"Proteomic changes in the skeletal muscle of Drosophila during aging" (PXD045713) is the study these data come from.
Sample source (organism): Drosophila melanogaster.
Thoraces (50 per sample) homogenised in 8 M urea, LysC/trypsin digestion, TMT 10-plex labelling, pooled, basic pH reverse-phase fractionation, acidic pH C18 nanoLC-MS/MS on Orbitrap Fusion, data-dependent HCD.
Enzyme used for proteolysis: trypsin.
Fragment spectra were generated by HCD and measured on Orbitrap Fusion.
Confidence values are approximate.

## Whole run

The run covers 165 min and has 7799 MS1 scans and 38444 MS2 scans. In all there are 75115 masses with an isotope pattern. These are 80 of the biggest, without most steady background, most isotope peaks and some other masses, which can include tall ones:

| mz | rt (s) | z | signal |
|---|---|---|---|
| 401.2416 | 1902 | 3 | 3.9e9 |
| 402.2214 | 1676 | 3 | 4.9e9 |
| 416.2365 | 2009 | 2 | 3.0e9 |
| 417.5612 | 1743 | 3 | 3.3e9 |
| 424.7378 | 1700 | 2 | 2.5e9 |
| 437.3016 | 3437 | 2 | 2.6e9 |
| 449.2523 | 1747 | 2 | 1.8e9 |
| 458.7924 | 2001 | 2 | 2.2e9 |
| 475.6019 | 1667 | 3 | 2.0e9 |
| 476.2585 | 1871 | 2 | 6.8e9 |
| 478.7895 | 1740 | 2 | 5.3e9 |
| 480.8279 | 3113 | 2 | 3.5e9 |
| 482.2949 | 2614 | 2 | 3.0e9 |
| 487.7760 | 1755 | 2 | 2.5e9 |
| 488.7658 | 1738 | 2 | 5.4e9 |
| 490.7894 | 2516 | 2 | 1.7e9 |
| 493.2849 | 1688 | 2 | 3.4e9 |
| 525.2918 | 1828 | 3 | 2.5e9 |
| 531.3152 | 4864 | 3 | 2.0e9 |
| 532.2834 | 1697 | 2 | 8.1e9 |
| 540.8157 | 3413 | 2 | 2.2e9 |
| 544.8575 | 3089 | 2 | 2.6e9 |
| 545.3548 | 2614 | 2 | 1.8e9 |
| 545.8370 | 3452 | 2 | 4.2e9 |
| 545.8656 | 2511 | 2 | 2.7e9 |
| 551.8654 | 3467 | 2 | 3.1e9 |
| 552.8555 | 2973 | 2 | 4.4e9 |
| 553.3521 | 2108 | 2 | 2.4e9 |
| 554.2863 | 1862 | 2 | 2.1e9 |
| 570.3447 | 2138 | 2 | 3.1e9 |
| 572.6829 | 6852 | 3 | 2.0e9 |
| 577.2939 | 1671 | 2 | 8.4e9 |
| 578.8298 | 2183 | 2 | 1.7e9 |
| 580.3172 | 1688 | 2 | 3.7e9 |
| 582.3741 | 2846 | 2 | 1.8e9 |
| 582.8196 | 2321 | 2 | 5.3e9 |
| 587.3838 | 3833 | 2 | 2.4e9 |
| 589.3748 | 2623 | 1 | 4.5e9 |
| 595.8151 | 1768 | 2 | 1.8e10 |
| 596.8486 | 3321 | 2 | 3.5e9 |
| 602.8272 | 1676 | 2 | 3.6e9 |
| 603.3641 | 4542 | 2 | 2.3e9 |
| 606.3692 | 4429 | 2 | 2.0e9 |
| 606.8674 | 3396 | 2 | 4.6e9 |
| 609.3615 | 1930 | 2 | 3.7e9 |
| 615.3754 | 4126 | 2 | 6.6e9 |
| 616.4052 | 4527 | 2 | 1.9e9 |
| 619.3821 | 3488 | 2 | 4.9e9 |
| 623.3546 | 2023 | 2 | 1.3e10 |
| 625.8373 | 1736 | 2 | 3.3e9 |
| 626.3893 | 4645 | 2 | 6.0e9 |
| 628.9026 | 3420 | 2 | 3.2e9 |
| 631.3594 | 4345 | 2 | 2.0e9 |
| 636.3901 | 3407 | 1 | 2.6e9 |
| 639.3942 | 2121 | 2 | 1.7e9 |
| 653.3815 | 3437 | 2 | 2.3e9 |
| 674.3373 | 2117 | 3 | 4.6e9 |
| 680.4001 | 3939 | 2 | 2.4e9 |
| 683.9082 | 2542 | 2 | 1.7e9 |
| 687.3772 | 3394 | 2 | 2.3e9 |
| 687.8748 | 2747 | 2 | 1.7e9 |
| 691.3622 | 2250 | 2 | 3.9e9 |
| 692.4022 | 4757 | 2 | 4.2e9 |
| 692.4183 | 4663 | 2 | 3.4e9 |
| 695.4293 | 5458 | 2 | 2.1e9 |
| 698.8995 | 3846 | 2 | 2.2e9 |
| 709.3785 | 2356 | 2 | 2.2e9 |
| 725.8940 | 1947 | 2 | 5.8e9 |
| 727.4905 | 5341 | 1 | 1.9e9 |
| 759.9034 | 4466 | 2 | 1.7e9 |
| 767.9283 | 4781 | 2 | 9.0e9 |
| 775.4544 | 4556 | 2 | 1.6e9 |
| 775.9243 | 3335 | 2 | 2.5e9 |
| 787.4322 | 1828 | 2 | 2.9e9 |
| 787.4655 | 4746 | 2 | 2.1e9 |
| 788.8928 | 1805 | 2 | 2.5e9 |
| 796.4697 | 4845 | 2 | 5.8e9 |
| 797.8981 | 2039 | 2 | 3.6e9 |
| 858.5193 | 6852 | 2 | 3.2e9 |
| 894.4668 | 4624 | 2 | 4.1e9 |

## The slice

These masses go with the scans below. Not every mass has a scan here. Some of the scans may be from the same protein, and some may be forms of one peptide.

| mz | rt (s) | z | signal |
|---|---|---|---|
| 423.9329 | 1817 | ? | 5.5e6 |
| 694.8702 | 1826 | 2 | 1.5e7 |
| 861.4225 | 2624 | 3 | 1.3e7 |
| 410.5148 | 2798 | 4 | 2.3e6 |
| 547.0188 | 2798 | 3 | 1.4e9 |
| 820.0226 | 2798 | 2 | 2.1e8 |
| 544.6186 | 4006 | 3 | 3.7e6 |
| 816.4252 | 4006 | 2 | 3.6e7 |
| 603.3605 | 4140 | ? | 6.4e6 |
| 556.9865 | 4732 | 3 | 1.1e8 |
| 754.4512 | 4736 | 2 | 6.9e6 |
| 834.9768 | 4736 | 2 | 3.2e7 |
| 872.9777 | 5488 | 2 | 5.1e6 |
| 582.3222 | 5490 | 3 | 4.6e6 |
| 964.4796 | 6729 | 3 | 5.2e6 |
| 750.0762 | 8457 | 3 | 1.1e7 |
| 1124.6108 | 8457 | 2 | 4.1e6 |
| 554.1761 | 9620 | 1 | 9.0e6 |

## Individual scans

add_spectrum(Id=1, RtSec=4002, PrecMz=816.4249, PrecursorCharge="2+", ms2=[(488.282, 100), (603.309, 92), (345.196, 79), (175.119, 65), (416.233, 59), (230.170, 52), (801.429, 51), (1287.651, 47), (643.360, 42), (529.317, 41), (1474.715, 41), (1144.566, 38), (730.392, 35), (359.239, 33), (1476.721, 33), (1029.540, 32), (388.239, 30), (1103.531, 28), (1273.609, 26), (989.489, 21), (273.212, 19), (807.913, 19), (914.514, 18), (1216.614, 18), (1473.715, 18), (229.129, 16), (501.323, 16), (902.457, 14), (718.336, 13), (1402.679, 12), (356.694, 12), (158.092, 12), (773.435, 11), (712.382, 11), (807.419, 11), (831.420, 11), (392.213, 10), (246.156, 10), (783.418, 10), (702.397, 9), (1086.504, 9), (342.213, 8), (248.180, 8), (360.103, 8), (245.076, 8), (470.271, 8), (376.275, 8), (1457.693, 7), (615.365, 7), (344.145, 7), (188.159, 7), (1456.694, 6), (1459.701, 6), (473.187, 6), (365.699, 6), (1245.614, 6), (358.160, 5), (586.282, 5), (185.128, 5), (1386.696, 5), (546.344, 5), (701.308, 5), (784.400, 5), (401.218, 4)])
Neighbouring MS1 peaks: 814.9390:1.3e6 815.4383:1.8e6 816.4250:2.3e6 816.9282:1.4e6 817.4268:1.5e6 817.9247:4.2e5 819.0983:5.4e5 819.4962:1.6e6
Possible identities:
- [TMT6plex]-DALNSALDDELAR, very high
Assigned peaks:
y1-17	158.092
y1	175.119
int. AL	185.128
y2-17	229.129
tag ion	230.170
int. DE	245.076
y2	246.156
y3-17	342.213
int. LDD	344.145
b1	345.196
int. DEL	358.160
y3	359.239
int. DDE	360.103
a2	388.239
b2	416.233
y4-18	470.271
int. LDDE	473.187
y4	488.282
a3	501.323
b3	529.317
y5-17	586.282
y5	603.309
a4	615.365
b4	643.360
y6-17	701.308
a5	702.397
b5-18	712.382
y6	718.336
b5	730.392
a6	773.435
b6-18	783.418
b6-17	784.400
b6	801.429
p-18^2+	807.419
p-17^2+	807.913
y7	831.420
y8	902.457
b7	914.514
y9	989.489
b8	1029.540
y10-17	1086.504
y10	1103.531
b9	1144.566
y11	1216.614
a10	1245.614
b10	1273.609
y12	1287.651
b11	1386.696

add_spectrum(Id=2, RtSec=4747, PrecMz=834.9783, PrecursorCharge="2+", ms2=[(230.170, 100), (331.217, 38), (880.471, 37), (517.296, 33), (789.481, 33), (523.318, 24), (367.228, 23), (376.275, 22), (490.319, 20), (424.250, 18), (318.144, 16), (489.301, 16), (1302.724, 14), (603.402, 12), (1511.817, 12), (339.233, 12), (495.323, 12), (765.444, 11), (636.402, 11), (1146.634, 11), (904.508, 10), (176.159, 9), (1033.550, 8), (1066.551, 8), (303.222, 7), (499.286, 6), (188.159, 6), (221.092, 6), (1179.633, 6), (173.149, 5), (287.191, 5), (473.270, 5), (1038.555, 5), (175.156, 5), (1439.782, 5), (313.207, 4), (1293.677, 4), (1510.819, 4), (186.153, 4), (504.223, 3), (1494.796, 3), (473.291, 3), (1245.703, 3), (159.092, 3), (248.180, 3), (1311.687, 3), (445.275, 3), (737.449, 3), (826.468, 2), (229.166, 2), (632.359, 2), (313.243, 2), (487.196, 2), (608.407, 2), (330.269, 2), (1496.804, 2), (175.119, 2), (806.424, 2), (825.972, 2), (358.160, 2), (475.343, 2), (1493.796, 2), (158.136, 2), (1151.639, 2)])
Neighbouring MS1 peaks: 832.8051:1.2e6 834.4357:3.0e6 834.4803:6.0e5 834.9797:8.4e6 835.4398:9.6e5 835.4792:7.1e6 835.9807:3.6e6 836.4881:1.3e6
Possible identities:
- [TMT6plex]-HGVLEDWLNK[TMT6plex], very high
Assigned peaks:
immonium W	159.092
tag ion	230.170
a1	339.233
int. LED	358.160
b1	367.228
y1	376.275
b2	424.250
y2-17	473.291
y2	490.319
a3	495.323
b3	523.318
y3	603.402
a4	608.407
b4	636.402
a5	737.449
b5	765.444
y4	789.481
p-18^2+	825.972
p-17^2+	826.468
b6	880.471
y5	904.508
y6	1033.550
a7	1038.555
b7	1066.551
y7	1146.634
a8	1151.639
b8	1179.633
y8	1245.703
b9	1293.677
y9	1302.724

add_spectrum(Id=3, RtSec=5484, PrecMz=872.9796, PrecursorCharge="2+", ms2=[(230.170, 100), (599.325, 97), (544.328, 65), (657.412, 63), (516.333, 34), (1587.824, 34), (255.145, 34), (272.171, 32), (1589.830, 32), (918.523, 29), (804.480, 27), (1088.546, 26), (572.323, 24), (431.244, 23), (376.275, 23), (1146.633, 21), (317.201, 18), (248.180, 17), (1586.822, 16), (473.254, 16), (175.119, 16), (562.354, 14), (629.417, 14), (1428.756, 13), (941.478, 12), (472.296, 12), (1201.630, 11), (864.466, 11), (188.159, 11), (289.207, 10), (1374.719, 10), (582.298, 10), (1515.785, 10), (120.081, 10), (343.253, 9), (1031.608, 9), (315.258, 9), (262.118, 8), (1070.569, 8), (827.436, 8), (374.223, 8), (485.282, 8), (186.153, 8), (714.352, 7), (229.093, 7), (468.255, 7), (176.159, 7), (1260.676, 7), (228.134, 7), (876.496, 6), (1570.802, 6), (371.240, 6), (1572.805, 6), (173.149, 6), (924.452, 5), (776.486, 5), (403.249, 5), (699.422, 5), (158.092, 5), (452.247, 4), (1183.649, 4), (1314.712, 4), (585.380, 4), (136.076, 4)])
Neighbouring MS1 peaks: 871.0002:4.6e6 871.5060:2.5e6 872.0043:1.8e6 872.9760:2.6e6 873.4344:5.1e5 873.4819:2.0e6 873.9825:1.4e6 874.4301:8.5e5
Possible identities:
- [TMT6plex]-SGGLIFNLDNNVPR, very high
Assigned peaks:
immonium F	120.081
y1-17	158.092
y1	175.119
int. NL	228.134
int. NN	229.093
tag ion	230.170
y2-17	255.145
int. FN	262.118
y2	272.171
a1	289.207
b1	317.201
y3	371.240
b2	374.223
a3	403.249
b3	431.244
y4-17	468.255
y4	485.282
a4	516.333
b4	544.328
y5-17	582.298
y5	599.325
a5	629.417
b5	657.412
y6	714.352
a6	776.486
b6	804.480
y7	827.436
p-17^2+	864.466
b7	918.523
y8-17	924.452
y8	941.478
b8	1031.608
y9	1088.546
b9	1146.633
y10	1201.630
b10	1260.676
y11	1314.712
b11	1374.719
y13	1428.756

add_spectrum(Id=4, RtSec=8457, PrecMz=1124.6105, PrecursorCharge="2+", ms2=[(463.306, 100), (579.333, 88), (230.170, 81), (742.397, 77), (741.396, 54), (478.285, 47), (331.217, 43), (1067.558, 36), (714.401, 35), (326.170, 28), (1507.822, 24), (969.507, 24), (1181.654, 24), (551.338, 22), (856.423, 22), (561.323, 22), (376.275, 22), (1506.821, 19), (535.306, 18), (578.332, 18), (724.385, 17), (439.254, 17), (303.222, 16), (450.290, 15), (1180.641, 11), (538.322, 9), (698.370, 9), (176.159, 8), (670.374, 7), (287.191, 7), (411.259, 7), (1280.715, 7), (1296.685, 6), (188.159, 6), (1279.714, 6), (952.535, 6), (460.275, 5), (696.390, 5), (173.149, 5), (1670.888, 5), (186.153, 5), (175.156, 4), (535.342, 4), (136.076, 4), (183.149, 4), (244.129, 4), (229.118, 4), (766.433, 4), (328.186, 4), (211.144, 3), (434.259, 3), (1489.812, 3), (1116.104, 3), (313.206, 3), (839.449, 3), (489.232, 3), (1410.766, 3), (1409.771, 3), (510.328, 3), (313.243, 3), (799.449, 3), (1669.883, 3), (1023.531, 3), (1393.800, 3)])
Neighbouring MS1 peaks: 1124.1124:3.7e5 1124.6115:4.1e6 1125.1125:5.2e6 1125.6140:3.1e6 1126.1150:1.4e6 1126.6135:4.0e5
Possible identities:
- [TMT6plex]-TFTYPLDLVLDYDSK[TMT6plex], very high
Assigned peaks:
immonium Y	136.076
int. PL-28	183.149
int. PL	211.144
int. LD	229.118
tag ion	230.170
a1	303.222
int. PLD	326.170
int. DLV	328.186
b1	331.217
y1	376.275
int. PLDL	439.254
a2	450.290
b2-18	460.275
y2	463.306
b2	478.285
int. YPLD	489.232
int. PLDLV	538.322
a3	551.338
b3-18	561.323
y3	578.332
b3	579.333
a4	714.401
b4-18	724.385
y4	741.396
b4	742.397
b5	839.449
y5	856.423
b6	952.535
y6	969.507
b7	1067.558
p-17^2+	1116.104
b8	1180.641
y8	1181.654
b9	1279.714
b9 M+1	1280.715
y9	1296.685
y10	1409.771
y10 M+1	1410.766
b11-18	1489.812
y11	1506.821
b11	1507.822
y12	1669.883
b12	1670.888

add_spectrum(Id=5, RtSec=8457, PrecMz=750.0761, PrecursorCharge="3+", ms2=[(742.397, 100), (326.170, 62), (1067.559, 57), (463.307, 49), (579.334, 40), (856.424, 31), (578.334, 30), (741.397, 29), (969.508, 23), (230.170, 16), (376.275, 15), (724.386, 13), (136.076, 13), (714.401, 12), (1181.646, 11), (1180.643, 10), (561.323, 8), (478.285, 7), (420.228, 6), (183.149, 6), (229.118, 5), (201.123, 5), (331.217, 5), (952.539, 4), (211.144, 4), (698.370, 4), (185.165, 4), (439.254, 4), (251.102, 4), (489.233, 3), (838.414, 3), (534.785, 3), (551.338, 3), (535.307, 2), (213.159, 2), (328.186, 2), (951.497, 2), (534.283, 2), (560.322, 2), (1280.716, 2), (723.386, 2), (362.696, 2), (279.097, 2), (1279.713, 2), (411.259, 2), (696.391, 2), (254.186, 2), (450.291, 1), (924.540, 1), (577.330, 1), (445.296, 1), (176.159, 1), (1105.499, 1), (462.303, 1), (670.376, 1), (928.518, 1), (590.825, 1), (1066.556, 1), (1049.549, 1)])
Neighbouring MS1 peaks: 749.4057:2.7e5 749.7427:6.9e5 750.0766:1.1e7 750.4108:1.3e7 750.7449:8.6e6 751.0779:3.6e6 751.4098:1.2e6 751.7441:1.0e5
The same neutral mass as scan 4, at another charge and at about the same time. Shared peaks include that scan's b8, b9, y1, y2, y3, y4, y5 and y6.
Possible identities:
- [TMT6plex]-TFTYPLDLVLDYDSK[TMT6plex], very high
Assigned peaks:
immonium Y	136.076
int. PL-28	183.149
int. LV-28	185.165
int. LD-28	201.123
int. PL	211.144
int. LV	213.159
int. LD	229.118
tag ion	230.170
int. DY-28	251.102
int. DY	279.097
int. PLD	326.170
int. DLV	328.186
b1	331.217
y1	376.275
int. PLDL	439.254
y2-18	445.296
a2	450.291
y2	463.307
b2	478.285
int. YPLD	489.233
a3	551.338
y3-18	560.322
b3-18	561.323
y3	578.334
b3	579.334
a4	714.401
y4-18	723.386
b4-18	724.386
y4	741.397
b4	742.397
y5-18	838.414
y5	856.424
a6	924.540
y6-18	951.497
b6	952.539
y6	969.508
b7-18	1049.549
b7	1067.559
b8	1180.643
b8 M+1	1181.646
b9	1279.713
b9 M+1	1280.716

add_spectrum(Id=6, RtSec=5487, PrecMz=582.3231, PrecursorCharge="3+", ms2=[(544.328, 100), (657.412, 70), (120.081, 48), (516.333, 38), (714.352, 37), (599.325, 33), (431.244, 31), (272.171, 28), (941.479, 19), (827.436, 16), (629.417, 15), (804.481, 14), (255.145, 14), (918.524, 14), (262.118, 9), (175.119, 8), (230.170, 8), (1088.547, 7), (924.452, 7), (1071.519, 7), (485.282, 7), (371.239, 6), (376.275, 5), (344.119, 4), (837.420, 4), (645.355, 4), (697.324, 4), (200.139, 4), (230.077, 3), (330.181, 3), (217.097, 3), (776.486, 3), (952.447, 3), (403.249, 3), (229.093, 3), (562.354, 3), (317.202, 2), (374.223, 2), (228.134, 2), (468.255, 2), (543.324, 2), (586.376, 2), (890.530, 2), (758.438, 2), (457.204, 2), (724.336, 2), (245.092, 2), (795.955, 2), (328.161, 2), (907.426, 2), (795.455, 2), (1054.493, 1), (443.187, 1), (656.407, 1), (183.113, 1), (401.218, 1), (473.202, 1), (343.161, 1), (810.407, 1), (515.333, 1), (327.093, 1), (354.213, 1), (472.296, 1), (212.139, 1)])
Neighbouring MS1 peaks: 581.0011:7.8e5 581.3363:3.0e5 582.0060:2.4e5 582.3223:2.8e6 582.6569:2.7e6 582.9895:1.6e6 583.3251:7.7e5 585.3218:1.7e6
Same neutral mass as scan 3, in a different charge state and at about the same time. Recurring here: scan 3's y2, y3, y4, y5, y6, y7, y8 and y9.
Possible identities:
- [TMT6plex]-SGGLIFNLDNNVPR, very high
Assigned peaks:
immonium F	120.081
y1	175.119
int. NL-28	200.139
int. NL	228.134
int. NN	229.093
int. DN	230.077
tag ion	230.170
y2-17	255.145
int. FN	262.118
y2	272.171
b1	317.202
int. NNV	328.161
int. NLD	343.161
int. DNN	344.119
y3-17	354.213
y3	371.239
b2	374.223
a3	403.249
b3	431.244
int. DNNV	443.187
int. NLDN	457.204
y4-17	468.255
y4	485.282
a4	516.333
b4	544.328
y5	599.325
a5	629.417
b5	657.412
y6-17	697.324
y6	714.352
a6	776.486
b6	804.481
y7-17	810.407
y7	827.436
a7	890.530
b7	918.524
y8-17	924.452
y8	941.479
y9-17	1071.519
y9	1088.547

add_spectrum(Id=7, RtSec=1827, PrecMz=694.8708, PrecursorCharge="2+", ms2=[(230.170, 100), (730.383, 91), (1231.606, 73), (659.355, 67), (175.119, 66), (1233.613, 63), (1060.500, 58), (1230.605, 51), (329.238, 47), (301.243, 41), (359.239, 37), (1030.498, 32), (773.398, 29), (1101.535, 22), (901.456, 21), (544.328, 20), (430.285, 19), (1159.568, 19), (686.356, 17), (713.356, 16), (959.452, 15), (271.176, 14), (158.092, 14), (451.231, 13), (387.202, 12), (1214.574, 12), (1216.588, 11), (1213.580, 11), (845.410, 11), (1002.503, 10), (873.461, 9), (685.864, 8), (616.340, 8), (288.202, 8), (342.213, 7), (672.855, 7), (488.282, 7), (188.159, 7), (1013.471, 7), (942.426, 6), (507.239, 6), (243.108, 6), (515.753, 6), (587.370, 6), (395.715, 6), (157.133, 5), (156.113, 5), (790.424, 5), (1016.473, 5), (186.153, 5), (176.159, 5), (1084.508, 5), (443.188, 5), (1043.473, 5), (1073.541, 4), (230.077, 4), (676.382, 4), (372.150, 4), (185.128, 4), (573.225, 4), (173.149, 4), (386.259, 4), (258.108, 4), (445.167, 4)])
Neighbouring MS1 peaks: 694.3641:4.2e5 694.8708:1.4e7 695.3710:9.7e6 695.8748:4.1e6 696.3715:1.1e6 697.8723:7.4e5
Possible identities:
- [TMT6plex]-VTNDNQEALR, very high
Assigned peaks:
int. AL-28	157.133
y1-17	158.092
y1	175.119
int. AL	185.128
int. ND	230.077
tag ion	230.170
int. NQ	243.108
int. QE	258.108
y2-17	271.176
y2	288.202
a1	301.243
b1	329.238
y3-17	342.213
y3	359.239
int. NQE	372.150
b2	430.285
int. NQEA	443.188
int. TNDN	445.167
y4	488.282
b3	544.328
y5	616.340
b4	659.355
p-18^2+	685.864
p-17^2+	686.356
y6-17	713.356
y6	730.383
b5	773.398
y7	845.410
a6	873.461
b6	901.456
y8-17	942.426
y8	959.452
a7	1002.503
b7-17	1013.471
b7	1030.498
y9-17	1043.473
y9	1060.500
a8	1073.541
b8-17	1084.508
b8	1101.535

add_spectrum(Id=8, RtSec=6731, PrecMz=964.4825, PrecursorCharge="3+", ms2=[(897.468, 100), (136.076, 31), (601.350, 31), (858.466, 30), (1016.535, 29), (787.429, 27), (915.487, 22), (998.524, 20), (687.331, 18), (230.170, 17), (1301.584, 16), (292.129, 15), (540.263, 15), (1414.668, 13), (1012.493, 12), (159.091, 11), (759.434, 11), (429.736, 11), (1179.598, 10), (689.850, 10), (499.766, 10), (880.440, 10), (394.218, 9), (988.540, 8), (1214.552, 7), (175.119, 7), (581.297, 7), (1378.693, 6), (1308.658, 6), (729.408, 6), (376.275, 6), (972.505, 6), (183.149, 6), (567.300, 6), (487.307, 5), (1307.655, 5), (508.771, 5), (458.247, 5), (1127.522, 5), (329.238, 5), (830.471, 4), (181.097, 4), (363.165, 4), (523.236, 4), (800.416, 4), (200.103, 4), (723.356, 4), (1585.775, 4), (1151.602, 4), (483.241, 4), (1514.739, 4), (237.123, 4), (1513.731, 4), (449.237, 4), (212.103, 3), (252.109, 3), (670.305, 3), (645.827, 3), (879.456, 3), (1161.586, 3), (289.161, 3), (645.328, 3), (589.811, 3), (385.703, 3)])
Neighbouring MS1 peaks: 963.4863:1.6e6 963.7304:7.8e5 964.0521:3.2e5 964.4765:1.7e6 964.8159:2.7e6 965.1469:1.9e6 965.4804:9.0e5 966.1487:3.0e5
Possible identities:
- [TMT6plex]-VGTNWAGTYQAVLSSDDPLFGGHNR, very high
Assigned peaks:
immonium Y	136.076
immonium W	159.091
y1	175.119
int. QA	200.103
tag ion	230.170
int. HN	252.109
y2	289.161
int. YQ	292.129
b1	329.238
int. YQA	363.165
y8^2+	449.237
y4	483.241
b3	487.307
y5-17	523.236
y5	540.263
b4	601.350
y6-17	670.305
y6	687.331
a5	759.434
b5	787.429
y7	800.416
a6	830.471
b6	858.466
y8-17	880.440
y8	897.468
b7	915.487
a8	988.540
b8-18	998.524
y9	1012.493
b8	1016.535
y10	1127.522
a9	1151.602
b9-18	1161.586
b9	1179.598
y11	1214.552
y12	1301.584
b10	1307.655
b10 M+1	1308.658
b11	1378.693
y13	1414.668
y14	1513.731
y14 M+1	1514.739

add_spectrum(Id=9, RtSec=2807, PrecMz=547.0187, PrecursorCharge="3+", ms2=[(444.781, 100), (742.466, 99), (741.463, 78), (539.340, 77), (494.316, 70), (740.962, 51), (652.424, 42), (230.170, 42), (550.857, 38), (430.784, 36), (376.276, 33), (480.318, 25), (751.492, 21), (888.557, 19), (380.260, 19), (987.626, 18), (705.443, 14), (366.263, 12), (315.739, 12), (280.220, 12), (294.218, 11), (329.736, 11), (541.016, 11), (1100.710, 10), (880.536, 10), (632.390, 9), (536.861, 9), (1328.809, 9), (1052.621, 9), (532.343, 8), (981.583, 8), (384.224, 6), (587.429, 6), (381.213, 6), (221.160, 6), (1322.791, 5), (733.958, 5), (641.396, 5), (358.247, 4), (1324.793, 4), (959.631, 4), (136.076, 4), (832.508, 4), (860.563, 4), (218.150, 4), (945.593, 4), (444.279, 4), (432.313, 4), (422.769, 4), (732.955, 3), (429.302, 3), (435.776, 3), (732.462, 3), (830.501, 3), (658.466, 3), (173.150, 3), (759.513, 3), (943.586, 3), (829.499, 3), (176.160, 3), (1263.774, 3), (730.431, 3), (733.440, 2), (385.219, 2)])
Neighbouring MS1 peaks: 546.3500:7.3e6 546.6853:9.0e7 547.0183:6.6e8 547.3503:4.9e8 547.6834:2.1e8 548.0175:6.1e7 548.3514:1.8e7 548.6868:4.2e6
Possible identities:
- [TMT6plex]-K[TMT6plex]ATEVIYK[TMT6plex], very high
Assigned peaks:
immonium Y	136.076
tag ion	230.170
b1^2+	294.218
b2^2+	329.736
y1	376.276
b3^2+	380.260
b4-18^2+	435.776
b4^2+	444.781
b5^2+	494.316
y2	539.340
p-18^3+	541.016
b6^2+	550.857
b1	587.429
b7^2+	632.390
y3	652.424
b2	658.466
y4	751.492
b3	759.513
a4	860.563
y5	880.536
b4	888.557
a5	959.631
y6	981.583
b5	987.626
y7	1052.621
b6	1100.710
b7	1263.774

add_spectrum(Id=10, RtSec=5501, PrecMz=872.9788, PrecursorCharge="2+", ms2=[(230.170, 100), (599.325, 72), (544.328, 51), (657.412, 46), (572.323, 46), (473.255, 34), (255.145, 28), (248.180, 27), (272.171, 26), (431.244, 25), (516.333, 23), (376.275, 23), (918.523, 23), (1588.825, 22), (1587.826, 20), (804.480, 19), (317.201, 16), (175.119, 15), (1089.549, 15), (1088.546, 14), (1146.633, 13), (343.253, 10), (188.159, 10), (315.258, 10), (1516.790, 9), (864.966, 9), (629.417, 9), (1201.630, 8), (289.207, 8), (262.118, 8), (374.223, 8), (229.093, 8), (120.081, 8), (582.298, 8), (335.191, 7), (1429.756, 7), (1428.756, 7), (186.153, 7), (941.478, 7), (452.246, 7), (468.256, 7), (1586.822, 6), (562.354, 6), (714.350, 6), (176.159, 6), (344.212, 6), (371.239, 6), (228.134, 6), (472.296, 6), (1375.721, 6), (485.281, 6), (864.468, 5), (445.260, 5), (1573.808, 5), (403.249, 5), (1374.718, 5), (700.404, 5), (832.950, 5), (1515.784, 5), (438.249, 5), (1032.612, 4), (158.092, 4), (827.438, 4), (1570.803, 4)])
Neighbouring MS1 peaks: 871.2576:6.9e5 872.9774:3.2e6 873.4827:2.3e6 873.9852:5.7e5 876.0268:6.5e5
Same precursor as scan 3 and at about the same time. The peaks in common include scan 3's y4, y5, y6, y7, y8, y9, y10 and y13.
Possible identities:
- [TMT6plex]-SGGLIFNLDNNVPR, very high
Assigned peaks:
immonium F	120.081
y1-17	158.092
y1	175.119
int. NL	228.134
int. NN	229.093
tag ion	230.170
y2-17	255.145
int. FN	262.118
y2	272.171
a1	289.207
b1	317.201
y3	371.239
b2	374.223
a3	403.249
b3	431.244
y4-17	468.256
y4	485.281
a4	516.333
b4	544.328
y5-17	582.298
y5	599.325
a5	629.417
b5	657.412
y6	714.350
b6	804.480
y7	827.438
p-17^2+	864.468
p-17^2+ M+1	864.966
b7	918.523
y8	941.478
y9	1088.546
y9 M+1	1089.549
b9	1146.633
y10	1201.630
b11	1374.718
b11 M+1	1375.721
y13	1428.756
y13 M+1	1429.756

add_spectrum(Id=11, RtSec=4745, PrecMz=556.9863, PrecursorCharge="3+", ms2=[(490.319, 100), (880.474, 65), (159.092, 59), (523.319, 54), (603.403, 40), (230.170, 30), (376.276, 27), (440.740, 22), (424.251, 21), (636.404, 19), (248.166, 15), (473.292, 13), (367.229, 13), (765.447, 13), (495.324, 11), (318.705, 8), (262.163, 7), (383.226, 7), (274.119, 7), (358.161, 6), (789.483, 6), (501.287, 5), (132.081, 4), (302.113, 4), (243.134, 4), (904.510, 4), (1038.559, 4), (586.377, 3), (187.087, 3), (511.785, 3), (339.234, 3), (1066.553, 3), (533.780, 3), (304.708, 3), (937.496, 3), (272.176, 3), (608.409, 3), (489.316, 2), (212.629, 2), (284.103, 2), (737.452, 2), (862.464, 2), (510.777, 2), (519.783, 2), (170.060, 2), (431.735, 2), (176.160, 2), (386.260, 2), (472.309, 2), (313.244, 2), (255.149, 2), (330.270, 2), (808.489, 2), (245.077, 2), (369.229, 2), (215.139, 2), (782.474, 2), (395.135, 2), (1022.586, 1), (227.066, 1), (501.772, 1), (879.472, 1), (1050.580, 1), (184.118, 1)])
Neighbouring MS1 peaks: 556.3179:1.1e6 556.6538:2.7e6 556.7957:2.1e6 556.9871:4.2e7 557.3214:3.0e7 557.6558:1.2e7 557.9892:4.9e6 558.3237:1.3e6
The same neutral mass as scan 2, in a different charge state and at about the same time. Recurring here: scan 2's b5, b6, b7, y1, y2, y3, y4 and y5.
Possible identities:
- [TMT6plex]-HGVLEDWLNK[TMT6plex], very high
Assigned peaks:
immonium W	159.092
b1^2+	184.118
b2^2+	212.629
int. LE-28	215.139
int. ED-18	227.066
tag ion	230.170
int. LE	243.134
int. ED	245.077
b3^2+	262.163
int. DW-28	274.119
int. DW	302.113
b4^2+	318.705
a1	339.234
int. LED	358.161
b1	367.229
y1	376.276
b5^2+	383.226
b2	424.251
b6-18^2+	431.735
b6^2+	440.740
y2-18	472.309
y2-17	473.292
y2	490.319
a3	495.324
b3	523.319
b7^2+	533.780
y3-17	586.377
y3	603.403
a4	608.409
b4	636.404
a5	737.452
b5	765.447
y4	789.483
b6-18	862.464
b6	880.474
y5	904.510
a7	1038.559
b7	1066.553

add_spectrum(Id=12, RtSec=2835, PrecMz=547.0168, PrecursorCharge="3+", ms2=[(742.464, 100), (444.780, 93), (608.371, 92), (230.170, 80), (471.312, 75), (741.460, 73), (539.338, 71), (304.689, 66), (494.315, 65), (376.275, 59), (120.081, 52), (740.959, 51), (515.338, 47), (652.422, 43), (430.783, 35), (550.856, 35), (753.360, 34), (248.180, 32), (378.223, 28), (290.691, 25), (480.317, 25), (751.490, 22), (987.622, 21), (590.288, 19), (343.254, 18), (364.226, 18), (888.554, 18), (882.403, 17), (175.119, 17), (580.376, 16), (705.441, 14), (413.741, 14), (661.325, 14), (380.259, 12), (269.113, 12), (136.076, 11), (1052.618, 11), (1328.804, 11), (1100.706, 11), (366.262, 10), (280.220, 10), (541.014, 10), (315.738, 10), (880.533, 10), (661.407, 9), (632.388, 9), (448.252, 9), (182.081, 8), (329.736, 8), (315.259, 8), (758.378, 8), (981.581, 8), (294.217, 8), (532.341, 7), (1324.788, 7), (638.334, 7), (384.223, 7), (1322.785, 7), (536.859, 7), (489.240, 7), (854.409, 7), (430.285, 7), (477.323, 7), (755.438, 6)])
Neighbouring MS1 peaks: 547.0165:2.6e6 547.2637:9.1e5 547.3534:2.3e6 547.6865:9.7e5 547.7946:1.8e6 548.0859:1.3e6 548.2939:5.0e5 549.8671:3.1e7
Same precursor as scan 9 and at about the same time. The peaks in common include that scan's b7^2+, y1, y2, y3, y4, y5, y6 and y7.
Possible identities:
- [TMT6plex]-K[TMT6plex]ATEVIYK[TMT6plex], very high
Assigned peaks:
immonium Y	136.076
tag ion	230.170
b1^2+	294.217
b2^2+	329.736
y1	376.275
b3^2+	380.259
b4^2+	444.780
b5^2+	494.315
y2	539.338
p-18^3+	541.014
b6^2+	550.856
b7^2+	632.388
y3	652.422
y4	751.490
y5	880.533
b4	888.554
y6	981.581
b5	987.622
y7	1052.618
b6	1100.706

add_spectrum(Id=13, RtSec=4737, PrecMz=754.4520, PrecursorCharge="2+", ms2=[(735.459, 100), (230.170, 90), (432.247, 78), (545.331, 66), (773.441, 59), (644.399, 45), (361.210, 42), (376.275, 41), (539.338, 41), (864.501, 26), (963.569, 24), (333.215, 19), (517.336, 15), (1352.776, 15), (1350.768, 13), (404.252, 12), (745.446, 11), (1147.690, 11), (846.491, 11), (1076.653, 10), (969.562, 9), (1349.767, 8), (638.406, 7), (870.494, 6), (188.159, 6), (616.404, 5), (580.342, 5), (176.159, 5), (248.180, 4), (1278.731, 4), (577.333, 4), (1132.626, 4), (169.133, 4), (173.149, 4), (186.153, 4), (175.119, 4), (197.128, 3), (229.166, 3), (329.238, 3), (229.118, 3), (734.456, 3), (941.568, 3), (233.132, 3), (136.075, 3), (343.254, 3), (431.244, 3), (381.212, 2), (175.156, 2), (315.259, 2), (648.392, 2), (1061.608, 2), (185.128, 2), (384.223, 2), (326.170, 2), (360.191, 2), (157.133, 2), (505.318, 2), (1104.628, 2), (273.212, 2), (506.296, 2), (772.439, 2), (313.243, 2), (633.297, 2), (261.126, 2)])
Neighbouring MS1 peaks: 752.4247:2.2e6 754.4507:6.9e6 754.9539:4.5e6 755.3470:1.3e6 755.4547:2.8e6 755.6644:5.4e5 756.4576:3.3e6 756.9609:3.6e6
Possible identities:
- [TMT6plex]-MAIVEPVYK[TMT6plex], very high
Assigned peaks:
immonium Y	136.075
int. AI-28	157.133
int. PV-28	169.133
int. AI	185.128
int. PV	197.128
int. VE	229.118
tag ion	230.170
int. VEP	326.170
a1	333.215
int. PVY	360.191
b1	361.210
y1	376.275
a2	404.252
b2	432.247
a3	517.336
y2	539.338
b3	545.331
a4	616.404
y3	638.406
b4	644.399
y4	735.459
p-18^2+	745.446
b5	773.441
y5-18	846.491
y5	864.501
b6	870.494
a7	941.568
y6	963.569
b7	969.562
y7	1076.653
a8	1104.628
b8	1132.626
y8	1147.690

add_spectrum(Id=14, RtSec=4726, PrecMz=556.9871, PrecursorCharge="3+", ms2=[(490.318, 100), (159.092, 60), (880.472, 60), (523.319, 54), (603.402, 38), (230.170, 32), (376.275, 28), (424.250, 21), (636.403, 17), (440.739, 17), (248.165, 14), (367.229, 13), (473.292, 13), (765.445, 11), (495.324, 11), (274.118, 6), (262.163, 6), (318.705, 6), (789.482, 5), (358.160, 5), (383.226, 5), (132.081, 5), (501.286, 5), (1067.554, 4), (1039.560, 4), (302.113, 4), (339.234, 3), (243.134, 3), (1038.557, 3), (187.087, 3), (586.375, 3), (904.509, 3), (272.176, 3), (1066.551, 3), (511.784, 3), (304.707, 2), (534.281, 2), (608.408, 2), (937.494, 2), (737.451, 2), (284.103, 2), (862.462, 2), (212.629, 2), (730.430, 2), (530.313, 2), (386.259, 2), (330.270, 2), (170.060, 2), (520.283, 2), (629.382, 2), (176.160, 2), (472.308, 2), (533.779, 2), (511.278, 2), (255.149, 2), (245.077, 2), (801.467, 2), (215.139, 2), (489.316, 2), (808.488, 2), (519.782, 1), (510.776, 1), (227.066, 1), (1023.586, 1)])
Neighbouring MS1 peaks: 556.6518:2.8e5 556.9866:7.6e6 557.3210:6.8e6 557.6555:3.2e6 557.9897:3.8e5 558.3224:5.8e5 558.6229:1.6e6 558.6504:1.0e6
Same precursor as scan 11 and at about the same time. Recurring here: that scan's b6^2+, b7, b7^2+, y1, y2, y3, y4 and y5.
Possible identities:
- [TMT6plex]-HGVLEDWLNK[TMT6plex], very high
Assigned peaks:
immonium W	159.092
b2^2+	212.629
int. LE-28	215.139
int. ED-18	227.066
tag ion	230.170
int. LE	243.134
int. ED	245.077
b3^2+	262.163
int. DW-28	274.118
int. DW	302.113
b4^2+	318.705
a1	339.234
int. LED	358.160
b1	367.229
y1	376.275
b5^2+	383.226
b2	424.250
b6^2+	440.739
y2-18	472.308
y2-17	473.292
y2	490.318
a3	495.324
b3	523.319
b7^2+	533.779
y3-17	586.375
y3	603.402
a4	608.408
b4	636.403
a5	737.451
b5	765.445
y4	789.482
b6-18	862.462
b6	880.472
y5	904.509
a7	1038.557
a7 M+1	1039.560
b7	1066.551

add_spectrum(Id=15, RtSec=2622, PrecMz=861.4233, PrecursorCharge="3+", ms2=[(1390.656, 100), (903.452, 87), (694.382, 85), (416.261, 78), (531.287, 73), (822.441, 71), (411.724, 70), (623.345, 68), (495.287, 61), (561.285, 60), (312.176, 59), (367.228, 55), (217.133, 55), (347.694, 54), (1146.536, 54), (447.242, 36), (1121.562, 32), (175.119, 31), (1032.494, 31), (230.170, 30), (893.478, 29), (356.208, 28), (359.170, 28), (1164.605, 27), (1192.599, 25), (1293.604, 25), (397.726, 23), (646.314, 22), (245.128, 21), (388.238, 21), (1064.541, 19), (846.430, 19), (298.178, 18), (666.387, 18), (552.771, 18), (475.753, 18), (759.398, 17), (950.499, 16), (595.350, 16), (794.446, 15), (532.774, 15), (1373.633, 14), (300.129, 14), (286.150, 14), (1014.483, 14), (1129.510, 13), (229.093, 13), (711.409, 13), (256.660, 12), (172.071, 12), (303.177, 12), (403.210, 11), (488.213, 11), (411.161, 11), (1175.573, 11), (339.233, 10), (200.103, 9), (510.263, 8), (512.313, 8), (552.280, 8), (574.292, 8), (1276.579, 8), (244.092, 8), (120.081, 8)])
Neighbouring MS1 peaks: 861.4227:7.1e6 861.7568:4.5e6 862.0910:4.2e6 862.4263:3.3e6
Possible identities:
- [TMT6plex]-HQQAQAGNGAPFNEGSLDDIQR, very high
Assigned peaks:
immonium F	120.081
int. GN	172.071
y1	175.119
int. QA	200.103
int. PF-28	217.133
int. GNG	229.093
tag ion	230.170
int. NE	244.092
int. PF	245.128
y2-17	286.150
int. AGNG	300.129
y2	303.177
b3^2+	312.176
a1	339.233
b4^2+	347.694
int. PFN	359.170
b1	367.228
b5-17^2+	403.210
b5^2+	411.724
y3	416.261
b6^2+	447.242
b7^2+	475.753
int. PFNE	488.213
b2	495.287
y4	531.287
b8^2+	532.774
b9-18^2+	552.280
b9-17^2+	552.771
b9^2+	561.285
a3	595.350
b3	623.345
y5	646.314
a4	666.387
b4	694.382
y6	759.398
a5	794.446
b5	822.441
y7	846.430
b6	893.478
y8	903.452
b7	950.499
y9-18	1014.483
y9	1032.494
b8	1064.541
b9	1121.562
y10-17	1129.510
y10	1146.536
a10	1164.605
b10-17	1175.573
b10	1192.599
y11-17	1276.579
y11	1293.604
y12-17	1373.633
y12	1390.656

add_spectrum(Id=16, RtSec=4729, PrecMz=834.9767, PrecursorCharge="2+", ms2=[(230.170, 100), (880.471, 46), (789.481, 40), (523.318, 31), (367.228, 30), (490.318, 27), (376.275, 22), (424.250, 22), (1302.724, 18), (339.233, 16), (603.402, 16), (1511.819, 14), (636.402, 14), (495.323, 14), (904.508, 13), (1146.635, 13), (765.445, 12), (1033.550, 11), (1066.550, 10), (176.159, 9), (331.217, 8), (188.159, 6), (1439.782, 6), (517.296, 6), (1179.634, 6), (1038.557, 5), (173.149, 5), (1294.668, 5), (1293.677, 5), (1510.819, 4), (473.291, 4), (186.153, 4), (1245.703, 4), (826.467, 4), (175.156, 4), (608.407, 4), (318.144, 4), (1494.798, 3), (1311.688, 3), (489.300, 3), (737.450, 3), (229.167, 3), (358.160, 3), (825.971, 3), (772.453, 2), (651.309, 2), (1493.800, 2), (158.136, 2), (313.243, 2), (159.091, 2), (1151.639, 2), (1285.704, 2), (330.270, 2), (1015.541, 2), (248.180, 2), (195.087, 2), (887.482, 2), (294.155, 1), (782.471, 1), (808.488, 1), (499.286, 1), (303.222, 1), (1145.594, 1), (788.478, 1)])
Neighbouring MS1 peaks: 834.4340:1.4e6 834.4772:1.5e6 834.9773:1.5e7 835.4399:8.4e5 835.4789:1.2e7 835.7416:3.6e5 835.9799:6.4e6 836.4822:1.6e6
Same neutral mass as scan 14, at another charge and at about the same time. The peaks in common include scan 14's b5, b6, b7, y1, y2, y3, y4 and y5.
Possible identities:
- [TMT6plex]-HGVLEDWLNK[TMT6plex], very high
Assigned peaks:
immonium W	159.091
tag ion	230.170
a1	339.233
int. LED	358.160
b1	367.228
y1	376.275
b2	424.250
y2-17	473.291
y2	490.318
a3	495.323
b3	523.318
y3	603.402
a4	608.407
b4	636.402
a5	737.450
b5	765.445
y4-17	772.453
y4	789.481
p-18^2+	825.971
p-17^2+	826.467
b6	880.471
y5-17	887.482
y5	904.508
y6-18	1015.541
y6	1033.550
a7	1038.557
b7	1066.550
y7	1146.635
a8	1151.639
b8	1179.634
y8	1245.703
y9-17	1285.704
b9	1293.677
y9	1302.724

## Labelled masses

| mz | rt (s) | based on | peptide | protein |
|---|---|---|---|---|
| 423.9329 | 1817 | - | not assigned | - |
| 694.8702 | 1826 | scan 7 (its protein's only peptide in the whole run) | [TMT6plex]-VTNDNQEALR | svr (rests on one peptide) |
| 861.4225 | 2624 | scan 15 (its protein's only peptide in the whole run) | [TMT6plex]-HQQAQAGNGAPFNEGSLDDIQR | Stat92E (rests on one peptide) |
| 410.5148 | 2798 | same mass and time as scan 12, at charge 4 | [TMT6plex]-K[TMT6plex]ATEVIYK[TMT6plex] | sesB |
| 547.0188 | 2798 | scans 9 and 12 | [TMT6plex]-K[TMT6plex]ATEVIYK[TMT6plex] | sesB |
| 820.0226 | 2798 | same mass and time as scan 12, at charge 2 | [TMT6plex]-K[TMT6plex]ATEVIYK[TMT6plex] | sesB |
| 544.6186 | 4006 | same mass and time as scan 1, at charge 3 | [TMT6plex]-DALNSALDDELAR | Pdhb |
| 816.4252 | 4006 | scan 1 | [TMT6plex]-DALNSALDDELAR | Pdhb |
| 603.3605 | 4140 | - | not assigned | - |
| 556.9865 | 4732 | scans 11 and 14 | [TMT6plex]-HGVLEDWLNK[TMT6plex] | AGBE-RA |
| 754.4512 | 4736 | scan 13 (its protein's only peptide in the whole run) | [TMT6plex]-MAIVEPVYK[TMT6plex] | nito (rests on one peptide) |
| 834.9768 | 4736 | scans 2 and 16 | [TMT6plex]-HGVLEDWLNK[TMT6plex] | AGBE-RA |
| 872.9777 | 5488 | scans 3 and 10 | [TMT6plex]-SGGLIFNLDNNVPR | Trs23 |
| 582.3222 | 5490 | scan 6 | [TMT6plex]-SGGLIFNLDNNVPR | Trs23 |
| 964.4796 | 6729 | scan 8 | [TMT6plex]-VGTNWAGTYQAVLSSDDPLFGGHNR | AGBE-RA |
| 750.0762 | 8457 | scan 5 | [TMT6plex]-TFTYPLDLVLDYDSK[TMT6plex] | Trs23 |
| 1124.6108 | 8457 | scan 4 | [TMT6plex]-TFTYPLDLVLDYDSK[TMT6plex] | Trs23 |
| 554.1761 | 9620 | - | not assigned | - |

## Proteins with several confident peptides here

- Scans 2, 8, 11, 14 and 16: 2 peptides of 1,4-alpha-glucan branching enzyme (AGBE-RA, U3NIM6). These scans cover residues 67-76 and 662-686 of its 724 residues.
- Scans 3, 4, 5, 6 and 10: 2 peptides of Trafficking protein particle complex subunit (Trs23, Q9VLI9). These scans cover residues 12-25 and 31-45 of its 219 residues.